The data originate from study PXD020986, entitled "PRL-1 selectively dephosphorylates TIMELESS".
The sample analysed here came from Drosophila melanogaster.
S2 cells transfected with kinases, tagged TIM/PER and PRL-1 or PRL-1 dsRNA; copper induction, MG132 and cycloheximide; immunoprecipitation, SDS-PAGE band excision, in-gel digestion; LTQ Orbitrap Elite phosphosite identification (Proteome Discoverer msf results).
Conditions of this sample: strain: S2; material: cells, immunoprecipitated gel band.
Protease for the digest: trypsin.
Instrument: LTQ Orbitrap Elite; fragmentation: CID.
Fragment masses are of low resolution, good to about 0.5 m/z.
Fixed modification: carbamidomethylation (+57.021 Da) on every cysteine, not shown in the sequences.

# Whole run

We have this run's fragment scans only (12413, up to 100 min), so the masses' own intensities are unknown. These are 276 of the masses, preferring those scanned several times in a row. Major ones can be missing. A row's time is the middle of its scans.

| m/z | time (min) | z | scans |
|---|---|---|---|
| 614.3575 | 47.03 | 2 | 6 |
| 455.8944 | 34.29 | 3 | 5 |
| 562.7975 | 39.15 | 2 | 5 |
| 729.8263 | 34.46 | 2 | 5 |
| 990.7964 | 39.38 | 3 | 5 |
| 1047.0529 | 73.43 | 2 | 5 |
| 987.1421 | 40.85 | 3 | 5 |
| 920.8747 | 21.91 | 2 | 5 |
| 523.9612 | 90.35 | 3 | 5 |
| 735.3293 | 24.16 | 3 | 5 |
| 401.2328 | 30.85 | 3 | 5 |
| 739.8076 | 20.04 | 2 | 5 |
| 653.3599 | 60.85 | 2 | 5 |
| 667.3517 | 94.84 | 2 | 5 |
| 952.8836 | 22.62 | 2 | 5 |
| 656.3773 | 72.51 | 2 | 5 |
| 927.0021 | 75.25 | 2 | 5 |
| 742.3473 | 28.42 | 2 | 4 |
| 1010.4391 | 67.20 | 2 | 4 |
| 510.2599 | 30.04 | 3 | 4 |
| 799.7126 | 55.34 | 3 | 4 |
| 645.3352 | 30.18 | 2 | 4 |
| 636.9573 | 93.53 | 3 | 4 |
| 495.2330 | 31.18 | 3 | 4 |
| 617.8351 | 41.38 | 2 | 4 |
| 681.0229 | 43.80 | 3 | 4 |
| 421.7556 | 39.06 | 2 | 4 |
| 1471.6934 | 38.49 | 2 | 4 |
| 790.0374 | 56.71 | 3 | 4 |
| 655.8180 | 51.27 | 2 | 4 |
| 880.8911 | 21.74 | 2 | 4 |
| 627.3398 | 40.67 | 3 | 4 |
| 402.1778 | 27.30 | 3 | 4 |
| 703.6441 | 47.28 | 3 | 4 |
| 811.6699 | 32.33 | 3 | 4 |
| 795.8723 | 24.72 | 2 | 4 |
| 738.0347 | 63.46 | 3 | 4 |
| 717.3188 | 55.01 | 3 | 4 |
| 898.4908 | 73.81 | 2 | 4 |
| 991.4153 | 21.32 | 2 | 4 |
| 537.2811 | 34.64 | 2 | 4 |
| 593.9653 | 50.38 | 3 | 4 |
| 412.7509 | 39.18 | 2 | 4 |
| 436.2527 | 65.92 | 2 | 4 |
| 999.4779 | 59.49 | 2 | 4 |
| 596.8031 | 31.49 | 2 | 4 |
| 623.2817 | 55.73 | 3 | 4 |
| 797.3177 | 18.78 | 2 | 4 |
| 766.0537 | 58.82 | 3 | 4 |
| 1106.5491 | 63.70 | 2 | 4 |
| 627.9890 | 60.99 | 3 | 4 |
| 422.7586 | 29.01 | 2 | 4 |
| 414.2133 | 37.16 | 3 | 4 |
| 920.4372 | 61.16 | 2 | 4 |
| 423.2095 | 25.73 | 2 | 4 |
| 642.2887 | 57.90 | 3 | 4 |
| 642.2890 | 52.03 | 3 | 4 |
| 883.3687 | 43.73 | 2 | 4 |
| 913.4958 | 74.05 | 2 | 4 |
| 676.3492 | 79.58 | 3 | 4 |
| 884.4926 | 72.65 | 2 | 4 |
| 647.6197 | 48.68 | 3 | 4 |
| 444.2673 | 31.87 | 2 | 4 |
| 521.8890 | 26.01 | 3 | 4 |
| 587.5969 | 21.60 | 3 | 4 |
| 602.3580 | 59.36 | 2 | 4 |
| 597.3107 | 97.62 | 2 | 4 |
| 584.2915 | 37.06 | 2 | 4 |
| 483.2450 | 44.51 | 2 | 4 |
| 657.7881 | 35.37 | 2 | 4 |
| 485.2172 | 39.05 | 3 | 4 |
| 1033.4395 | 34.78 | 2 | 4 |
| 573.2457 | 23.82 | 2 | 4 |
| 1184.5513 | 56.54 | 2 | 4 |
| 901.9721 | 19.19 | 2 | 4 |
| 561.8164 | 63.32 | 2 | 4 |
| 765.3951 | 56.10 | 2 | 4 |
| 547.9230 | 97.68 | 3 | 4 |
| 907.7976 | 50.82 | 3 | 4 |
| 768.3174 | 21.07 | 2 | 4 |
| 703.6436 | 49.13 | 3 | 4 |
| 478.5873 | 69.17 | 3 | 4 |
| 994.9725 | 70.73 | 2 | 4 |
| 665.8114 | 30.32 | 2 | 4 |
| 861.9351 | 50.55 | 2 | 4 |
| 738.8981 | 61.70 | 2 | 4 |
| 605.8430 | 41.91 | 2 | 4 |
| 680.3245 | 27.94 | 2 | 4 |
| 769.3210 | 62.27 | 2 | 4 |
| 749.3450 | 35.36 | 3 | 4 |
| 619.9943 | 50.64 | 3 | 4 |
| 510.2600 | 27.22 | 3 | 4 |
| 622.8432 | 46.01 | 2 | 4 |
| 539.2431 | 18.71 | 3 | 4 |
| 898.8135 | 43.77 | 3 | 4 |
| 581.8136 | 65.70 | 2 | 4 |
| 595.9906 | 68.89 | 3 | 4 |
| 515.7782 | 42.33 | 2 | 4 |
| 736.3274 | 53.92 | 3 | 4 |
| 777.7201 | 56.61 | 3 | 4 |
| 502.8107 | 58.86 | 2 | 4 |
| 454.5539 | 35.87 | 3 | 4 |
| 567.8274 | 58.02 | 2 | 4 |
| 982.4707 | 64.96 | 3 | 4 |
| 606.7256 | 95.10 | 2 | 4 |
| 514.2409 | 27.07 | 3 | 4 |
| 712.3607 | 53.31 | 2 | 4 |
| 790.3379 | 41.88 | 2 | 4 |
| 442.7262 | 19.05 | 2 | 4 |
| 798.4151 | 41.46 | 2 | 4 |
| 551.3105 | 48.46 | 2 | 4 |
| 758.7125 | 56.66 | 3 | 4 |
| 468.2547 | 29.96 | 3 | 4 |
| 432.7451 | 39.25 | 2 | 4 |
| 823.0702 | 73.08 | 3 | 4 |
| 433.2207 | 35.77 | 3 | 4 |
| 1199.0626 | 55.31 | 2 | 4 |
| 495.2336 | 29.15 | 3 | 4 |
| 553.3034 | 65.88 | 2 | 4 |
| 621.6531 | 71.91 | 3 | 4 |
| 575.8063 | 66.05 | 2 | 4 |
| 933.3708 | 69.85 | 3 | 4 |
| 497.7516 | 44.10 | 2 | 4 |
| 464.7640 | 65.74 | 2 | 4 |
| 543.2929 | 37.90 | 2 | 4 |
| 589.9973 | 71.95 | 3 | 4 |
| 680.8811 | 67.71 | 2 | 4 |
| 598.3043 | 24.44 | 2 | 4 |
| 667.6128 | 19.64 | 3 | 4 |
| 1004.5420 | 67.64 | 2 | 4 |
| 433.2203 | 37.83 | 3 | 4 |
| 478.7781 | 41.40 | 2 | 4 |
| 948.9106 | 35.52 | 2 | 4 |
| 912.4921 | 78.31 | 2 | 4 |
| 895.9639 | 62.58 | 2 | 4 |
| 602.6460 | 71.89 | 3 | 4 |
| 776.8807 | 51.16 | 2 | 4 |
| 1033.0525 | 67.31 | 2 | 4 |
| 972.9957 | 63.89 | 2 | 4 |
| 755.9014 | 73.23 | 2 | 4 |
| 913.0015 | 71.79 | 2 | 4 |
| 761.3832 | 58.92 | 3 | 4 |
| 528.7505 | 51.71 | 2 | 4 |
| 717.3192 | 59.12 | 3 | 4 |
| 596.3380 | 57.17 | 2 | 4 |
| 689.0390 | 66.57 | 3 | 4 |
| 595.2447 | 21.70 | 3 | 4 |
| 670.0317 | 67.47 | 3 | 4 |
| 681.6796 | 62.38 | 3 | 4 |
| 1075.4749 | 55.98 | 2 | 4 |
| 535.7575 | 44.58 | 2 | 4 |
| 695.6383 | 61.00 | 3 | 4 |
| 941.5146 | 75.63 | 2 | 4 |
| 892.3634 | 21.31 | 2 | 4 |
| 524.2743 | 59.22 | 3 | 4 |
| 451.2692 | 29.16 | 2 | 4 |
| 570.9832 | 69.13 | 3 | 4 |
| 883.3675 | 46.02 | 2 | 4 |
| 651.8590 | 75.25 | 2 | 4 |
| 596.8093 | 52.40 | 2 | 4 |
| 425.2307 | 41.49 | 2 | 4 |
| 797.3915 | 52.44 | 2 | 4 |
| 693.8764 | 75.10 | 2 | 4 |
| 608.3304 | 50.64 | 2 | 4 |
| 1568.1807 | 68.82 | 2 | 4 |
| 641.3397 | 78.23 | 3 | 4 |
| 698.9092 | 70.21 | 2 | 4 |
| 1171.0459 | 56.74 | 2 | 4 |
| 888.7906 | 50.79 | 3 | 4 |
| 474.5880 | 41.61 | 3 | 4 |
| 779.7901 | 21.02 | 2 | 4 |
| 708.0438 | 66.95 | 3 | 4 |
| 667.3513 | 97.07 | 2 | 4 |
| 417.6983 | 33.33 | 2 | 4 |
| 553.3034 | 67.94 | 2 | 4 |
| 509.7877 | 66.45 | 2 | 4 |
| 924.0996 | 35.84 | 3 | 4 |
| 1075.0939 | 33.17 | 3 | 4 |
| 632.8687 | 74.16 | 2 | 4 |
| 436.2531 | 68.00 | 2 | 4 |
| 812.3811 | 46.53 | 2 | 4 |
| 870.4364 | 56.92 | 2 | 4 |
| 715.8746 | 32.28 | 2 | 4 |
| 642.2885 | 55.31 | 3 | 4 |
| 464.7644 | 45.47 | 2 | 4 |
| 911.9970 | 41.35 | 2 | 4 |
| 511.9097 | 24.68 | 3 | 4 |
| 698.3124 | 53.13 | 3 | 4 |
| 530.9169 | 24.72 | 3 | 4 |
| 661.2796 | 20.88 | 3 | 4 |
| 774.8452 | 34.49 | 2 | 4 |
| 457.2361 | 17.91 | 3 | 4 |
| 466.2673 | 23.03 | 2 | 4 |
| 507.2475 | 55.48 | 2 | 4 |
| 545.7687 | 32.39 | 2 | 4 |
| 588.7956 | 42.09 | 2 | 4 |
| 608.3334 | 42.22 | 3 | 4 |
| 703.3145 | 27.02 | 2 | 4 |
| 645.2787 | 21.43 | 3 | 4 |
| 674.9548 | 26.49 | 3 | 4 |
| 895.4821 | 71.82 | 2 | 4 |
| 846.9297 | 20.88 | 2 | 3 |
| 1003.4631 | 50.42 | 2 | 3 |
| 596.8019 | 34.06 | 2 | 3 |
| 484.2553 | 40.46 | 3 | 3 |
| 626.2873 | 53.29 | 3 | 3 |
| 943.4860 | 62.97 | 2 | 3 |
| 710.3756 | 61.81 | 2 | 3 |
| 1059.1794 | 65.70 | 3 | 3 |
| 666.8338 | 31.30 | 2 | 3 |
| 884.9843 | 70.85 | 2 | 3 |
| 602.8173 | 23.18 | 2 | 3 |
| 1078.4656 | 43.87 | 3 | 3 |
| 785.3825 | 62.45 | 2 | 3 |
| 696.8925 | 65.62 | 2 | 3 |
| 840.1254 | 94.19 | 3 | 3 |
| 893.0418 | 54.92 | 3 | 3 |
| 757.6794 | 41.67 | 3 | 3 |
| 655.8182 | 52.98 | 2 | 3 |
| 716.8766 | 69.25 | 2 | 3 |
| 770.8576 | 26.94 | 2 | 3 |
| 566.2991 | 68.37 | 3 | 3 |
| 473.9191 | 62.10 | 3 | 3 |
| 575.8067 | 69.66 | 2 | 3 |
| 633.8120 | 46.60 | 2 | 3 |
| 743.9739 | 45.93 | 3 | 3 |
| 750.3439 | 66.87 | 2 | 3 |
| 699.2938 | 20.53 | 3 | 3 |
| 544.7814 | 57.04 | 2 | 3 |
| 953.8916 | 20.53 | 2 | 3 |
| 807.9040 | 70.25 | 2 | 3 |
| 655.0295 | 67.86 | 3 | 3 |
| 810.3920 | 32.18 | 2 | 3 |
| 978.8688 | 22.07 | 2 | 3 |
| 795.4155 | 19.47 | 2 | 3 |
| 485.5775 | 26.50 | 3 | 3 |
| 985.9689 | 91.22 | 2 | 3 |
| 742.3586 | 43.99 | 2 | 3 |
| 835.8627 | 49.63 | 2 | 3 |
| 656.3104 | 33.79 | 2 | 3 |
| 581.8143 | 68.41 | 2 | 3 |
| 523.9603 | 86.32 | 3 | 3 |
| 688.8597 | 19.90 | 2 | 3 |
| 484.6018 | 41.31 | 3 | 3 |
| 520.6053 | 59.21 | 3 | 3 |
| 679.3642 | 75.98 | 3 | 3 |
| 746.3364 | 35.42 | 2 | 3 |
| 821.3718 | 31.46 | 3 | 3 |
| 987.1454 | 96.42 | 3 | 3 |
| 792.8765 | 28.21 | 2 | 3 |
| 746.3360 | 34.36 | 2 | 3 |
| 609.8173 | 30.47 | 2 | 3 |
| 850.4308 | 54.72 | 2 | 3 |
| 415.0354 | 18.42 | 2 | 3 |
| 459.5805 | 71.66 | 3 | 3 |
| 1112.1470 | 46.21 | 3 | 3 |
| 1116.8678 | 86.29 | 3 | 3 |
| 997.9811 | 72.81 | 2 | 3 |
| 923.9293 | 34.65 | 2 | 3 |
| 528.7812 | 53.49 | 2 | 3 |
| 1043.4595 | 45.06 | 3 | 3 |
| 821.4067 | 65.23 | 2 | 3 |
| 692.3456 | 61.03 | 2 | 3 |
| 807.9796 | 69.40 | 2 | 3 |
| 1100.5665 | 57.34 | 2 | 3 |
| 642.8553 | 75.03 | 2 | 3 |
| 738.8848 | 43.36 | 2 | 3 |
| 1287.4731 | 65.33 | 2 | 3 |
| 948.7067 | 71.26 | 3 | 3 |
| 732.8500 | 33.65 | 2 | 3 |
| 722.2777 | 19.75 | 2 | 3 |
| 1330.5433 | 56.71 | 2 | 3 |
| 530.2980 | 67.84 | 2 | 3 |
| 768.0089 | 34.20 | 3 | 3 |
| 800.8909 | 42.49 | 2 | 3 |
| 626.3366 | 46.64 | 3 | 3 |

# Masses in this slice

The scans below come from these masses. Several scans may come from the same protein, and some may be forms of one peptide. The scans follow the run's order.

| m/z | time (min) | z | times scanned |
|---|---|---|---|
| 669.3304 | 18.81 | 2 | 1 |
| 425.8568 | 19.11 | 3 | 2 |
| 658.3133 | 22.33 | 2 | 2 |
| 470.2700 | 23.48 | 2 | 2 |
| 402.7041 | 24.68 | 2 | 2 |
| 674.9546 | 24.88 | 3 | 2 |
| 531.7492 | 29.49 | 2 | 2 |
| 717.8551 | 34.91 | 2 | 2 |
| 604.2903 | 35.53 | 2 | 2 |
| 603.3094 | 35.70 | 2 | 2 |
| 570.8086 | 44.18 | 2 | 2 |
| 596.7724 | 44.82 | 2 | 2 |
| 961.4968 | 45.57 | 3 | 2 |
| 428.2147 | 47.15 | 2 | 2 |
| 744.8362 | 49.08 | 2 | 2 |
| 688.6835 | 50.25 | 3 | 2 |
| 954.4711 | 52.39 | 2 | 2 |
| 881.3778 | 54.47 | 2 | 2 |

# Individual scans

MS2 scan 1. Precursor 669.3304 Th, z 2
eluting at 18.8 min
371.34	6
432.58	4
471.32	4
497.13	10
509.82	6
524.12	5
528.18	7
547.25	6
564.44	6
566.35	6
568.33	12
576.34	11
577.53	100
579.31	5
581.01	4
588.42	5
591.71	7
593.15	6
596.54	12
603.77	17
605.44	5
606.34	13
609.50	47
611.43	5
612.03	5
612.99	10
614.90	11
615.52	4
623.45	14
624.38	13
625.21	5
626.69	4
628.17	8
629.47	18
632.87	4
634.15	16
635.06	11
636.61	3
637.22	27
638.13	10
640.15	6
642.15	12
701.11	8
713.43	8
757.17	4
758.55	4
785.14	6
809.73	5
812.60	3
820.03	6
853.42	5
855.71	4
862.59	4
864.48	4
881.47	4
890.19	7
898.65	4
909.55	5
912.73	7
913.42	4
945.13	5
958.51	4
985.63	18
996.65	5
Call: IAPASSSSASSTSGK
How sure: fairly high
Source protein: ubiquitinyl hydrolase 1 (Usp15-31, Q95SG4)
Annotation:
ion	m/z
y6	566.35
y7	637.22
y13++	577.53
y14++	612.99
b8	701.11
y13-H2O++	568.33
y7 M+1	638.13

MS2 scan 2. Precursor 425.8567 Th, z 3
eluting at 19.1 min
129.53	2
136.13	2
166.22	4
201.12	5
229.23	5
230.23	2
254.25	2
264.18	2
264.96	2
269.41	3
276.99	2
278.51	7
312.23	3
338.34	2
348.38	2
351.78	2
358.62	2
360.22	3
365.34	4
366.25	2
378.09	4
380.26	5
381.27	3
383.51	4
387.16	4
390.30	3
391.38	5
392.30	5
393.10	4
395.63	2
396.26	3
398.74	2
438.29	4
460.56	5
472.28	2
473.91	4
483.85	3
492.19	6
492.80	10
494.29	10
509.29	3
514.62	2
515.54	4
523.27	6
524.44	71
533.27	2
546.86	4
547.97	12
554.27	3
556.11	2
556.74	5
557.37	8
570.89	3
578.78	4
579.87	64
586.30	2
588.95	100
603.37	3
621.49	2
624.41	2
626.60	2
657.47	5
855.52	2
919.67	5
Call: VEKDM(+15.99)YEM(+15.99)AK
How sure: high
Source protein: histone acetyltransferase (nej, M9MS40)
Annotation:
ion	m/z
y3	365.34
y4	494.29
y5	657.47
y8++	524.44
y9++	588.95
b2	229.23
b4	472.28
y9-H2O++	579.87
imm(Y)	136.13

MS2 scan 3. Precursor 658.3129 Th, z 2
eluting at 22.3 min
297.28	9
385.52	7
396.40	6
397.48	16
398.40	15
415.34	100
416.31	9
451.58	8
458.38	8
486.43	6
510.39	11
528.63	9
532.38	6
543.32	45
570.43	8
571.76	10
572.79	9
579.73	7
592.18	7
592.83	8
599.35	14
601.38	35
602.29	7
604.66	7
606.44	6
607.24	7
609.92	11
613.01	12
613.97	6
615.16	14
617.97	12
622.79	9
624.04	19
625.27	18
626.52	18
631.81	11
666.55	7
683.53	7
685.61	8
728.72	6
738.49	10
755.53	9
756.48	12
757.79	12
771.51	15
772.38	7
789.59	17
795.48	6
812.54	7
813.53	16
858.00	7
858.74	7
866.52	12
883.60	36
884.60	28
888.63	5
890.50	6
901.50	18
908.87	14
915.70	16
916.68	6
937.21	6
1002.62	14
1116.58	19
Call: QANSGSDLGAPGNK
How sure: high
Source protein: Secretory 16, isoform J (Sec16, X2JEY9)
Annotation:
ion	m/z
y4	415.34
y5	486.43
y6	543.32
y8	771.51
y11	1002.62
y12	1116.58
b10	901.50
b3-NH3	297.28
b8-NH3	756.48
b9-H2O	812.54
b9-NH3	813.53
b10-H2O	883.60
y4 M+1	416.31
y8 M+1	772.38

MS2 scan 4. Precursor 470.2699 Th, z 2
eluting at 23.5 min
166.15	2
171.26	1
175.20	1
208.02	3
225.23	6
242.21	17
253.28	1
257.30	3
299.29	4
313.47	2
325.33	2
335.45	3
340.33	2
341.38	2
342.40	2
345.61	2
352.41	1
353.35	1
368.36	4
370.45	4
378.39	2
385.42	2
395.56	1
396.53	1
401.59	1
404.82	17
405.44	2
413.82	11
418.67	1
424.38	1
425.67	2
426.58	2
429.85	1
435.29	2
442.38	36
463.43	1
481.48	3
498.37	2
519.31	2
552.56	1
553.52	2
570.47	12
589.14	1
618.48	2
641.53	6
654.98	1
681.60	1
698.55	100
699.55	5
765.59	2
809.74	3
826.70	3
Call: IQGAQPAVR
How sure: high
Source protein: histone acetyltransferase (nej, M9MS40)
Annotation:
ion	m/z
y4	442.38
y5	570.47
y6	641.53
y7	698.55
y8	826.70
y8++	413.82
b2	242.21
b3	299.29
b4	370.45
y2-NH3	257.30
b2-NH3	225.23
b5-NH3	481.48
a4	342.40
y7 M+1	699.55

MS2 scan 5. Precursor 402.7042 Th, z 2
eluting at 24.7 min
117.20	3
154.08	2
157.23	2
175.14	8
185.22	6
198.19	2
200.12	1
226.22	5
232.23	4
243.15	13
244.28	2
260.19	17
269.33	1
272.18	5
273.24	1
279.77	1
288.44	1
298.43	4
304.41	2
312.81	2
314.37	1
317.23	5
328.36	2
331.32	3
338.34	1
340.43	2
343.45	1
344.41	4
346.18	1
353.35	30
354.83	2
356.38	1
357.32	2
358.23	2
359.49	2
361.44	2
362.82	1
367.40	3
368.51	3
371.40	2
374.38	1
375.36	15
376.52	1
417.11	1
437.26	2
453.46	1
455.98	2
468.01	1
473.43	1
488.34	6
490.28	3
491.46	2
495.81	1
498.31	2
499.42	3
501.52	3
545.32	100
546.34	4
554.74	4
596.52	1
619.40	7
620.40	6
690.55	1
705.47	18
Call: VCGLAER
How sure: high
Source protein: Secretory 16, isoform J (Sec16, X2JEY9)
Annotation:
ion	m/z
y1	175.14
y3	375.36
y4	488.34
y5	545.32
y6	705.47
y6++	353.35
b2	260.19
b3	317.23
b5	501.52
b2-NH3	243.15
a2	232.23
y3 M+1	376.52
y5 M+1	546.34

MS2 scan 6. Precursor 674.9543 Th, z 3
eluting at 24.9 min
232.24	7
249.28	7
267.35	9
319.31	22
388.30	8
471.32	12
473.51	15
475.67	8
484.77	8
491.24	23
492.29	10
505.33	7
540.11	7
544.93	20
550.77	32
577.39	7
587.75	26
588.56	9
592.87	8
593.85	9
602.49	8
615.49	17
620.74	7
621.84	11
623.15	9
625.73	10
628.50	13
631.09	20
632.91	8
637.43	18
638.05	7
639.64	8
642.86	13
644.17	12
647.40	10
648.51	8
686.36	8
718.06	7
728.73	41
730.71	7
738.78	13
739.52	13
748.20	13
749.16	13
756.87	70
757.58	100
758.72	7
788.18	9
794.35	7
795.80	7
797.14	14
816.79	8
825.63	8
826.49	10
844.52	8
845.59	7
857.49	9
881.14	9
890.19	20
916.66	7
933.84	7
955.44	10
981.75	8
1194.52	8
Call: not identified

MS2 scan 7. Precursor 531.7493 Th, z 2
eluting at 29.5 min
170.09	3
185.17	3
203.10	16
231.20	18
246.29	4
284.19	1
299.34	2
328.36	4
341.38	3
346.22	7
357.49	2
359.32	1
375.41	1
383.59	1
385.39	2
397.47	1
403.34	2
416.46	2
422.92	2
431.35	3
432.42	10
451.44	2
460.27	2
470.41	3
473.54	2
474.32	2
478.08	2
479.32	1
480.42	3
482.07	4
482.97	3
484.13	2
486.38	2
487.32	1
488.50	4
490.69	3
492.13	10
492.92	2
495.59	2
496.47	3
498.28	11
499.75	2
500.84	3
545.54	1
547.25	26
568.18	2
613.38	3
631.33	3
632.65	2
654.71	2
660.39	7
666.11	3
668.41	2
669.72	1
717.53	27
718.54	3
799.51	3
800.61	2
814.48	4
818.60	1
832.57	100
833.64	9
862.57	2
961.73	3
Call: TEDGLDGEVK
How sure: high
Source protein: histone acetyltransferase (nej, M9MS40)
Annotation:
ion	m/z
y2	246.29
y4	432.42
y5	547.25
y7	717.53
y8	832.57
y9	961.73
b2	231.20
b3	346.22
b6	631.33
y8-H2O	814.48
b3-H2O	328.36
b5-H2O	498.28
b6-H2O	613.38
b8-H2O	799.51
a2	203.10
y7 M+1	718.54
b8-H2O M+1	800.61
y8 M+1	833.64

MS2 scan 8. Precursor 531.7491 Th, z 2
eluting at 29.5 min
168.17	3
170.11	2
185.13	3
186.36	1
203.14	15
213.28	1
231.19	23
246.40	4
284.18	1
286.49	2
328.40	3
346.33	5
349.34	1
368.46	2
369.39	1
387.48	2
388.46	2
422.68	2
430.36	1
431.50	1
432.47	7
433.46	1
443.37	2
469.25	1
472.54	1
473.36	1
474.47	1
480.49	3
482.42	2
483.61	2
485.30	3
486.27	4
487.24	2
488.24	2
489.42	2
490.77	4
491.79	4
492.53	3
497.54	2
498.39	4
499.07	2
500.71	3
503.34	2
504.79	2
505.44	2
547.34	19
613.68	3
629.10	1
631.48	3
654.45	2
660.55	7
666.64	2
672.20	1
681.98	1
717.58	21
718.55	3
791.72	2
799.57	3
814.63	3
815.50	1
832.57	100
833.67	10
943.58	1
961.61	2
Same precursor as scan 7 and at about the same time. Recurring here: scan 7's b3, b6, y2, y4, y5, y7, y8 and y9.
Call: TEDGLDGEVK
How sure: high
Source protein: histone acetyltransferase (nej, M9MS40)
Annotation:
ion	m/z
y2	246.40
y4	432.47
y5	547.34
y6	660.55
y7	717.58
y8	832.57
y9	961.61
b2	231.19
b3	346.33
b6	631.48
y8-H2O	814.63
b3-H2O	328.40
b5-H2O	498.39
b8-H2O	799.57
a2	203.14
y4 M+1	433.46
y7 M+1	718.55
y8-H2O M+1	815.50
y8 M+1	833.67

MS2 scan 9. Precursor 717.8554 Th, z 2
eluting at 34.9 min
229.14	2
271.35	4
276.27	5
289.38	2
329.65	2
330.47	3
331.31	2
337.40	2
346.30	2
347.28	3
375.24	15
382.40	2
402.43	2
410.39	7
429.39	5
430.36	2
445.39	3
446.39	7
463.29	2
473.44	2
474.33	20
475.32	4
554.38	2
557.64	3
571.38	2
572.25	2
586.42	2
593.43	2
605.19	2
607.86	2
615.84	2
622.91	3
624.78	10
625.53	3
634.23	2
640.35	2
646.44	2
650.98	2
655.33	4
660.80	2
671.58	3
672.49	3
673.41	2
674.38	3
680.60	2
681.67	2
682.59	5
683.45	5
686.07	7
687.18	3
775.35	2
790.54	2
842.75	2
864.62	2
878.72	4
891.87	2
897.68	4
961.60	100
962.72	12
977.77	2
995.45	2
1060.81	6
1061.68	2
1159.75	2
Call: GAM(+15.99)VVPGM(+15.99)QQLGSK
How sure: fairly high
Source protein: histone acetyltransferase (nej, M9MS40)
Annotation:
ion	m/z
y8	864.62
y9	961.60
y11	1159.75
b3	276.27
b4	375.24
b5	474.33
b6	571.38
b8	775.35
a4	347.28
a5	446.39
b5 M+1	475.32
y9 M+1	962.72

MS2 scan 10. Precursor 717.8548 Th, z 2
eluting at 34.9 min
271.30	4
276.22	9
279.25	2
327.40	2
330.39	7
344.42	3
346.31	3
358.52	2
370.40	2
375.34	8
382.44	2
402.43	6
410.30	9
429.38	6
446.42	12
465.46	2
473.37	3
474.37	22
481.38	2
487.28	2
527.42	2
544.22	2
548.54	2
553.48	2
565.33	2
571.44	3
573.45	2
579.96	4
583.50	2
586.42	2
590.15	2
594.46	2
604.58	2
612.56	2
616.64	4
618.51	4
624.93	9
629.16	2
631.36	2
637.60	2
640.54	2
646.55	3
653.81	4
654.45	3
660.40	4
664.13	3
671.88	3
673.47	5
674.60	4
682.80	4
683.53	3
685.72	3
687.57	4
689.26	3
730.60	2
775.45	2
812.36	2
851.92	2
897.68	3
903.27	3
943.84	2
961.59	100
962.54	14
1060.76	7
Same precursor as scan 9 and at about the same time. Shared peaks include scan 9's b3, b4, b5, b6, b8 and y9.
Call: GAM(+15.99)VVPGM(+15.99)QQLGSK
How sure: high
Source protein: histone acetyltransferase (nej, M9MS40)
Annotation:
ion	m/z
y6	660.40
y9	961.59
y9++	481.38
b3	276.22
b4	375.34
b5	474.37
b6	571.44
b8	775.45
b6-H2O	553.48
a5	446.42
y9 M+1	962.54

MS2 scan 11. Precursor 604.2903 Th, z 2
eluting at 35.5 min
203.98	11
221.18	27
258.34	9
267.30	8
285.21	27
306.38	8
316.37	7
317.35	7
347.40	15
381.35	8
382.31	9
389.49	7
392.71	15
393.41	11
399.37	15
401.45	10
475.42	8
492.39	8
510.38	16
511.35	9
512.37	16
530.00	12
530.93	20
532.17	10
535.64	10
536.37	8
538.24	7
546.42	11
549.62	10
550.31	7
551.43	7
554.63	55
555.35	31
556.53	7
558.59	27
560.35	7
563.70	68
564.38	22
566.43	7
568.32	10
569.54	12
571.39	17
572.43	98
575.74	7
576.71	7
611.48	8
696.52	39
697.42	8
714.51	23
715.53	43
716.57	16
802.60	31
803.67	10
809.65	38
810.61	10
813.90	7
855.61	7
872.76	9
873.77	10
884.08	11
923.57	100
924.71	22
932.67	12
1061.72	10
Call: M(+15.99)HNLVSYAEK
How sure: high
Source protein: histone acetyltransferase (nej, M9MS40)
Annotation:
ion	m/z
y3	347.40
y4	510.38
y6	696.52
y7	809.65
y8	923.57
y9++	530.93
b2	285.21
b3	399.37
b4	512.37
b5	611.48
b8	932.67
b9	1061.72
y2-H2O	258.34
y4-H2O	492.39
b2-H2O	267.30
b3-H2O	381.35
b3-NH3	382.31
y6 M+1	697.42
y7 M+1	810.61
y8 M+1	924.71

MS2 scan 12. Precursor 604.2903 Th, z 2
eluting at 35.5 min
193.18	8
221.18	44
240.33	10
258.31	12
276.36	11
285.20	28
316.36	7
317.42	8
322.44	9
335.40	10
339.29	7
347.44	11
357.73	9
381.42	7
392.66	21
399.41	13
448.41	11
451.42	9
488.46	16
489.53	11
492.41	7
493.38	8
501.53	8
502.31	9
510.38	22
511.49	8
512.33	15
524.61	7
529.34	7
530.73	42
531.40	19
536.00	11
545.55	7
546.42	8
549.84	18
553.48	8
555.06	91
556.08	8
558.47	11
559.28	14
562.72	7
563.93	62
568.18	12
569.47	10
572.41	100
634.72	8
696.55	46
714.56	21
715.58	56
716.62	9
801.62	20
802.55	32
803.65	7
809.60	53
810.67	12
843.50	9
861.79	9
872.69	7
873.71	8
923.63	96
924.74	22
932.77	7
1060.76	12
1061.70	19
The same precursor as scan 11 and at about the same time. Shared peaks include that scan's b8, b9, y3, y4, y6, y7, y8 and y9++.
Call: M(+15.99)HNLVSYAEK
How sure: high
Source protein: histone acetyltransferase (nej, M9MS40)
Annotation:
ion	m/z
y2	276.36
y3	347.44
y4	510.38
y6	696.55
y7	809.60
y8	923.63
y9	1060.76
y9++	530.73
b2	285.20
b3	399.41
b4	512.33
b8	932.77
b9	1061.70
y2-H2O	258.31
y4-H2O	492.41
y4-NH3	493.38
b3-H2O	381.42
b7-H2O	843.50
y4 M+1	511.49
y7 M+1	810.67
y8 M+1	924.74

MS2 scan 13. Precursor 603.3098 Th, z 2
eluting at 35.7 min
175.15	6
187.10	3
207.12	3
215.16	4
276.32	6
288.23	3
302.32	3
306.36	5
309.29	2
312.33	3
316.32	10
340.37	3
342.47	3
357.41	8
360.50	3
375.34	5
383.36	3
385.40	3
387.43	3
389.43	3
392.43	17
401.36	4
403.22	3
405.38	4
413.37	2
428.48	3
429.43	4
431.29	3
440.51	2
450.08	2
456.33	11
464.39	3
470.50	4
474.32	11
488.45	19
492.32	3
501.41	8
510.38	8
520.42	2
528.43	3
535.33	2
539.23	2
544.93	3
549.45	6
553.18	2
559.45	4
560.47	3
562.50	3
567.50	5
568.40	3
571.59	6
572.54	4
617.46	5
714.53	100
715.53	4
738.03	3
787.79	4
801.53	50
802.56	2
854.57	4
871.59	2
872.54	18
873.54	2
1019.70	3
Call: VSFASPPNATSK
How sure: high
Source protein: Secretory 16, isoform J (Sec16, X2JEY9)
Annotation:
ion	m/z
y5	520.42
y6	617.46
y7	714.53
y8	801.53
y9	872.54
y10	1019.70
b2	187.10
b4	405.38
b5	492.32
b9	871.59
y8-H2O++	392.43
y10-H2O++	501.41
b3-H2O	316.32
b4-H2O	387.43
b5-H2O	474.32
a3	306.36
a5	464.39
y7 M+1	715.53
y8 M+1	802.56
y9 M+1	873.54

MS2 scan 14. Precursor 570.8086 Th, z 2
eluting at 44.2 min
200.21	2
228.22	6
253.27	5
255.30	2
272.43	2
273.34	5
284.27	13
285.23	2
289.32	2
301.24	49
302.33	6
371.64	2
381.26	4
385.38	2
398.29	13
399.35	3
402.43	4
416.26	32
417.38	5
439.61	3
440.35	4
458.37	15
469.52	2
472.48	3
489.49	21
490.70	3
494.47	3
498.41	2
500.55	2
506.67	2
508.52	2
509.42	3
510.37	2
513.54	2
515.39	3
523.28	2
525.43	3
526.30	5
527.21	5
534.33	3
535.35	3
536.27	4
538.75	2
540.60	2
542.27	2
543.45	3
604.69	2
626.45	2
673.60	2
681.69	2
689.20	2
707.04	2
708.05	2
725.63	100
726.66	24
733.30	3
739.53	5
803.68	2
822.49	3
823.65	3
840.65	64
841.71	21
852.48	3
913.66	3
Call: YHDPILINR
How sure: high
Source protein: Secretory 16, isoform J (Sec16, X2JEY9)
Annotation:
ion	m/z
y2	289.32
y3	402.43
y4	515.39
y6	725.63
y7	840.65
y8++	489.49
b2	301.24
b3	416.26
b5	626.45
b6	739.53
y7-NH3	823.65
b2-NH3	284.27
b3-H2O	398.29
a2	273.34
b3-H2O M+1	399.35
b3 M+1	417.38
y6 M+1	726.66
y7 M+1	841.71

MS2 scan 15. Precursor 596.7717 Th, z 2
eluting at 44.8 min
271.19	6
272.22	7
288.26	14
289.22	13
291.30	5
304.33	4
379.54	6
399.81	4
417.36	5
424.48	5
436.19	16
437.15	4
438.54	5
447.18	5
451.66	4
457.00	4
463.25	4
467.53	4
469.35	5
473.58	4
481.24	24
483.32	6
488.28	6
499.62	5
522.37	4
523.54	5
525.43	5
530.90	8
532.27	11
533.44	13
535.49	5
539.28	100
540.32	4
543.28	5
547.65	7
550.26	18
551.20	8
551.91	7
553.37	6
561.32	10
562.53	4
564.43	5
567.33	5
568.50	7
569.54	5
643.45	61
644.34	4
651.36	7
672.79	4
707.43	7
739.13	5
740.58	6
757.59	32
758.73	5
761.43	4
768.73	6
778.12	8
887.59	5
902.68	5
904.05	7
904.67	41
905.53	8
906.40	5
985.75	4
Call: CQFNPEELR
How sure: high
Source protein: histone acetyltransferase (nej, M9MS40)
Annotation:
ion	m/z
y2	288.26
y3	417.36
y5	643.45
y6	757.59
y7	904.67
b3	436.19
b4	550.26
b2-NH3	272.22
b4-H2O	532.27
b4-NH3	533.44
b3 M+1	437.15
b4 M+1	551.20
y5 M+1	644.34
y6 M+1	758.73

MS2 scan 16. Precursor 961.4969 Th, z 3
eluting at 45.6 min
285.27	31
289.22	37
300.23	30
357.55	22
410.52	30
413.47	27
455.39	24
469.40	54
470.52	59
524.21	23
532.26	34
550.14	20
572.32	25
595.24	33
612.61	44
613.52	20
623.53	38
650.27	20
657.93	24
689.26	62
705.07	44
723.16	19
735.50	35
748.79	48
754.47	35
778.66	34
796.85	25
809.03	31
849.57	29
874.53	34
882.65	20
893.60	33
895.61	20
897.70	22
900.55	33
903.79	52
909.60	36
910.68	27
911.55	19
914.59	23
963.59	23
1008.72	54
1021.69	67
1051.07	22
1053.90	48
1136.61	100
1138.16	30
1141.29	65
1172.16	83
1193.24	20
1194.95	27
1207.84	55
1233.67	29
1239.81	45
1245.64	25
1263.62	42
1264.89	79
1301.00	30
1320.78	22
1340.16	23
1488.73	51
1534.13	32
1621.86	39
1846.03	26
Call: QGQQVAPGGGQNTAIVLPQQQGAGGAPGAPK
How sure: low
Source protein: histone acetyltransferase (nej, M9MS40), if the peptide is right
Annotation:
ion	m/z
y5	469.40
y14	1263.62
y15++	689.26
b11	1008.72
b26++	1207.84
y14-H2O	1245.64
b6 or b13++	612.61

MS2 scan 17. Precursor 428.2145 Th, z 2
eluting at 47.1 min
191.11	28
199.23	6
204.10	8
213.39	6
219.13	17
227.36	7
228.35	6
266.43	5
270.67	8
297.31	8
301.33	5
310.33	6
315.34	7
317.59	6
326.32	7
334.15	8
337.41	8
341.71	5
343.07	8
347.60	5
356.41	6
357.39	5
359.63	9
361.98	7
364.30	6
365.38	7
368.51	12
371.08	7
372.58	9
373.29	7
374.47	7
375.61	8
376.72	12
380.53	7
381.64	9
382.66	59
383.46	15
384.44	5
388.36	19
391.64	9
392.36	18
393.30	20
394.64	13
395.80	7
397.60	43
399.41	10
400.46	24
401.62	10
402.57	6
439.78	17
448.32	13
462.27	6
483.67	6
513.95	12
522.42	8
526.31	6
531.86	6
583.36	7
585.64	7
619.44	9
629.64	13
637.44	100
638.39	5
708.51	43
Call: not identified

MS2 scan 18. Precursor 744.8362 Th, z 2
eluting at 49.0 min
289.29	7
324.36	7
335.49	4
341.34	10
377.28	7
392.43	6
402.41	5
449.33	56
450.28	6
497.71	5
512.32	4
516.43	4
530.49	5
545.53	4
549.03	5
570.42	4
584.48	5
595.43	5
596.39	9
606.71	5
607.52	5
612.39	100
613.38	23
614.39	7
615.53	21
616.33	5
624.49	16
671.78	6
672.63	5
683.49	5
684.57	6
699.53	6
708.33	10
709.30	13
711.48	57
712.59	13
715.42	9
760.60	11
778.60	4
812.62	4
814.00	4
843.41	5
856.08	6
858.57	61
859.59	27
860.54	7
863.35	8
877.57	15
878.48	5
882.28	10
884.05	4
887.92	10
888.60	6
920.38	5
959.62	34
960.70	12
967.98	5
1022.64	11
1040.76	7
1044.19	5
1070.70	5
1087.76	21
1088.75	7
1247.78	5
Call: unassigned

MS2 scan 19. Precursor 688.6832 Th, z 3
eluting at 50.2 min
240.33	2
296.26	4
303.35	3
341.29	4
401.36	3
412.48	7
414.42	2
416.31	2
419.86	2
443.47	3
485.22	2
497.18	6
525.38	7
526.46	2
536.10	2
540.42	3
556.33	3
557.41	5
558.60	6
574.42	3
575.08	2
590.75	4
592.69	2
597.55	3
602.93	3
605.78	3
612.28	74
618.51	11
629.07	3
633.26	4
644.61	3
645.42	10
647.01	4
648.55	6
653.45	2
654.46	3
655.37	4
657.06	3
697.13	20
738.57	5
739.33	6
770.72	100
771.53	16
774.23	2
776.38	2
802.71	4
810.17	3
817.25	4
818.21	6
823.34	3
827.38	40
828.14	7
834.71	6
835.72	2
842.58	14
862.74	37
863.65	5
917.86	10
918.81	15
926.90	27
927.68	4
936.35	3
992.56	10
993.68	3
Call: LVQAIFPTSDPTTM(+15.99)QDKR
How sure: high
Source protein: histone acetyltransferase (nej, M9MS40)
Annotation:
ion	m/z
y2	303.35
y8	992.56
y11++	648.55
y12++	697.13
y13++	770.72
y14++	827.38
y15++	862.74
y16++	926.90
b3	341.29
b5	525.38
y6-H2O	776.38
y16-H2O+++	612.28
b6-H2O	654.46
a8	842.58
y17-H2O+++ or y17-NH3+++	645.42
y16-H2O++ or y16-NH3++	917.86
b5 M+1	526.46
y8 M+1	993.68

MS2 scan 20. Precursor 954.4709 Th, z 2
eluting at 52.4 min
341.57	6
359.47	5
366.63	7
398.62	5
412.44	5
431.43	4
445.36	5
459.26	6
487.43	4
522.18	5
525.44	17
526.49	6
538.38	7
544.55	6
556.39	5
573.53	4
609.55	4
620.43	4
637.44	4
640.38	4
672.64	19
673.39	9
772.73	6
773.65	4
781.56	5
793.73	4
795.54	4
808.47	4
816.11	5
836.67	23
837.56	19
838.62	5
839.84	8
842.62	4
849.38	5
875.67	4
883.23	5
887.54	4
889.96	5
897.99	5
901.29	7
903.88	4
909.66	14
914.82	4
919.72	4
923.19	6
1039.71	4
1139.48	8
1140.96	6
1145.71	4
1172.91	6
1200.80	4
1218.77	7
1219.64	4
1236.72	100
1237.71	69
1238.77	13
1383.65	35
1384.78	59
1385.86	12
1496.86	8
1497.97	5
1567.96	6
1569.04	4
Against scan 19, the neutral mass is about 156.10 Da lighter. Recurring here: that scan's b3 and b5. Moved by the same mass: that scan's y8 to 836.67 (y7 here).
Call: LVQAIFPTSDPTTM(+15.99)QDK
How sure: fairly high
Source protein: histone acetyltransferase (nej, M9MS40)
Annotation:
ion	m/z
y7	836.67
y11	1236.72
y12	1383.65
y13	1496.86
y14	1567.96
b3	341.57
b4	412.44
b5	525.44
b6	672.64
y5-H2O	620.43
y11-H2O	1218.77
y15-H2O++	839.84
b5 M+1	526.49
y11 M+1	1237.71
y13 M+1	1497.97
y14 M+1	1569.04

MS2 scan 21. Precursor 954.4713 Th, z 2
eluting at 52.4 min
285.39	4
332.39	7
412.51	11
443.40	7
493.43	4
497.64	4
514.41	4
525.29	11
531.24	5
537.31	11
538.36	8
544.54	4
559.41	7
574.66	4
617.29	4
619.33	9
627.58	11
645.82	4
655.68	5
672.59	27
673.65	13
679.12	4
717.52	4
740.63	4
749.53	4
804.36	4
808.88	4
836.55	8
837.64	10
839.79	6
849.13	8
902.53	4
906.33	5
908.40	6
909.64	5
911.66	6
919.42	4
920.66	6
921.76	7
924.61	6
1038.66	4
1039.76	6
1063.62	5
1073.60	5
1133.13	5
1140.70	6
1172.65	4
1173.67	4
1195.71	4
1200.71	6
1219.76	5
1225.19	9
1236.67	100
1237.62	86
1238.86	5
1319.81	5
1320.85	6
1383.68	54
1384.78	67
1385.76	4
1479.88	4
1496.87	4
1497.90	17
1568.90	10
Same precursor as scan 20 and at about the same time. The peaks in common include that scan's b4, b5, b6, y7, y11, y12 and y13.
Call: LVQAIFPTSDPTTM(+15.99)QDK
How sure: fairly high
Source protein: histone acetyltransferase (nej, M9MS40)
Annotation:
ion	m/z
y4	537.31
y7	836.55
y9	1038.66
y11	1236.67
y12	1383.68
y13	1496.87
b4	412.51
b5	525.29
b6	672.59
y11-NH3	1219.76
y13-NH3	1479.88
b6-NH3	655.68
b6 M+1	673.65
y11 M+1	1237.62

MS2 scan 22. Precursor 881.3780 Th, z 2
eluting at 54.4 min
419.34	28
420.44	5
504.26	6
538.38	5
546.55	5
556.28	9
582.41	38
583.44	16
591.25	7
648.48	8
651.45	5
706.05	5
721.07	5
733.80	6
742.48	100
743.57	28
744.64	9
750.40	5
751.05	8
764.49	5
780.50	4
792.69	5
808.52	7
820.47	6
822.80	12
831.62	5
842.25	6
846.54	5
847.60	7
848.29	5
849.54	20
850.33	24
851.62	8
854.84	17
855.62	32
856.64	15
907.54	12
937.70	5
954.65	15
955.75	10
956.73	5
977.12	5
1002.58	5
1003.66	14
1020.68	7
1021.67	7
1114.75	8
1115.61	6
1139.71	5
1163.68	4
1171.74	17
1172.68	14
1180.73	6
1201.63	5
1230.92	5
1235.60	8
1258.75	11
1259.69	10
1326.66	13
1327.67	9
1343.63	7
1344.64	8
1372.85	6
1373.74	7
Call: TCQNSGCVICYPFR
How sure: high
Source protein: histone acetyltransferase (nej, M9MS40)
Annotation:
ion	m/z
y3	419.34
y4	582.41
y5	742.48
y6	855.62
y7	954.65
y8	1114.75
y9	1171.74
y10	1258.75
y11	1372.85
y12++	751.05
b4	504.26
b5	591.25
b6	648.48
b7	808.52
b8	907.54
b9	1020.68
b10	1180.73
b11	1343.63
y7-NH3	937.70
b9-H2O	1002.58
b10-NH3	1163.68
b11-NH3	1326.66
a7	780.50
y3 M+1	420.44
y4 M+1	583.44
y5 M+1	743.57
y6 M+1	856.64
y7 M+1	955.75
y8 M+1	1115.61
y9 M+1	1172.68
y10 M+1	1259.69
b11-NH3 M+1	1327.67

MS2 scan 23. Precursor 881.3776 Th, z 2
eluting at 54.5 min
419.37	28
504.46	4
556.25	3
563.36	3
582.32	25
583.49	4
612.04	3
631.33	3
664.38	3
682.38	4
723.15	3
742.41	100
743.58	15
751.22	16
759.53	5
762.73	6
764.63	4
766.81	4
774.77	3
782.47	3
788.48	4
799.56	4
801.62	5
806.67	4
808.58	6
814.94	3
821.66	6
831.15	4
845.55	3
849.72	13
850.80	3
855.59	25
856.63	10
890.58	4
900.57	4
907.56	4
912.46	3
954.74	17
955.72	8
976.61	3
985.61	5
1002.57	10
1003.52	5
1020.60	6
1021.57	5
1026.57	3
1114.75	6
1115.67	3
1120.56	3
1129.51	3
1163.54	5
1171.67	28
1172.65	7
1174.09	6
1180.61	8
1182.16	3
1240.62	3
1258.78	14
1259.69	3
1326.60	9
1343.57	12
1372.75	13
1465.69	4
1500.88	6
Same precursor as scan 22 and at about the same time. Shared peaks include scan 22's y5, y6, y7, y8, y9, y10, y11 and y12++.
Call: TCQNSGCVICYPFR
How sure: high
Source protein: histone acetyltransferase (nej, M9MS40)
Annotation:
ion	m/z
y3	419.37
y4	582.32
y5	742.41
y6	855.59
y7	954.74
y8	1114.75
y9	1171.67
y10	1258.78
y11	1372.75
y12	1500.88
y12++	751.22
y13++	831.15
b4	504.46
b7	808.58
b8	907.56
b9	1020.60
b10	1180.61
b11	1343.57
y10-H2O	1240.62
b6-NH3	631.33
b8-NH3	890.58
b9-H2O	1002.57
b10-NH3	1163.54
b11-NH3	1326.60
a5	563.36
y4 M+1	583.49
y5 M+1	743.58
y6 M+1	856.63
y7 M+1	955.72
b9 M+1	1021.57
y8 M+1	1115.67
y9 M+1	1172.65
y10 M+1	1259.69

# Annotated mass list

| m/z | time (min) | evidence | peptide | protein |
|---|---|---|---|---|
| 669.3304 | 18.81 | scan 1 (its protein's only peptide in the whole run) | IAPASSSSASSTSGK | Usp15-31 (rests on one peptide) |
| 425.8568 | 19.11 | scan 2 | VEKDM(+15.99)YEM(+15.99)AK | nej |
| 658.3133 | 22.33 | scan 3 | QANSGSDLGAPGNK | Sec16 |
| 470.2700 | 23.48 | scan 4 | IQGAQPAVR | nej |
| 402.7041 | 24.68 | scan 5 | VCGLAER | Sec16 |
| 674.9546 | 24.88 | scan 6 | not assigned | - |
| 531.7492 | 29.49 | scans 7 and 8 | TEDGLDGEVK | nej |
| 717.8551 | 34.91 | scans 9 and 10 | GAM(+15.99)VVPGM(+15.99)QQLGSK | nej |
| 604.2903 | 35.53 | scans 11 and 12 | M(+15.99)HNLVSYAEK | nej |
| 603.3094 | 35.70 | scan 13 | VSFASPPNATSK | Sec16 |
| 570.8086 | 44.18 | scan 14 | YHDPILINR | Sec16 |
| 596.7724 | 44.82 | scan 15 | CQFNPEELR | nej |
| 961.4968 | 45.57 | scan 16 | QGQQVAPGGGQNTAIVLPQQQGAGGAPGAPK (uncertain) | nej, if the peptide is right |
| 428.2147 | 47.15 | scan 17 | not assigned | - |
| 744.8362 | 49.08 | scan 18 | not assigned | - |
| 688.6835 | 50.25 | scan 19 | LVQAIFPTSDPTTM(+15.99)QDKR | nej |
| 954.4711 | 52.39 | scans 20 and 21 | LVQAIFPTSDPTTM(+15.99)QDK | nej |
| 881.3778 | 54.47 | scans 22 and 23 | TCQNSGCVICYPFR | nej |

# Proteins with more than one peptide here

- Scans 2, 4, 7, 8, 9, 10, 11, 12, 15, 19, 20, 21, 22 and 23: 9 peptides of histone acetyltransferase (nej, M9MS40). These scans cover residues 158-171, 588-601, 758-766, 965-1002, 1616-1625 and 1701-1709 of its 3282 residues. Scan 16 may belong here too.
- Scans 3, 5, 13 and 14: 4 peptides of Secretory 16, isoform J (Sec16, X2JEY9). These scans cover residues 1620-1626, 1629-1649 and 2014-2027 of its 2242 residues.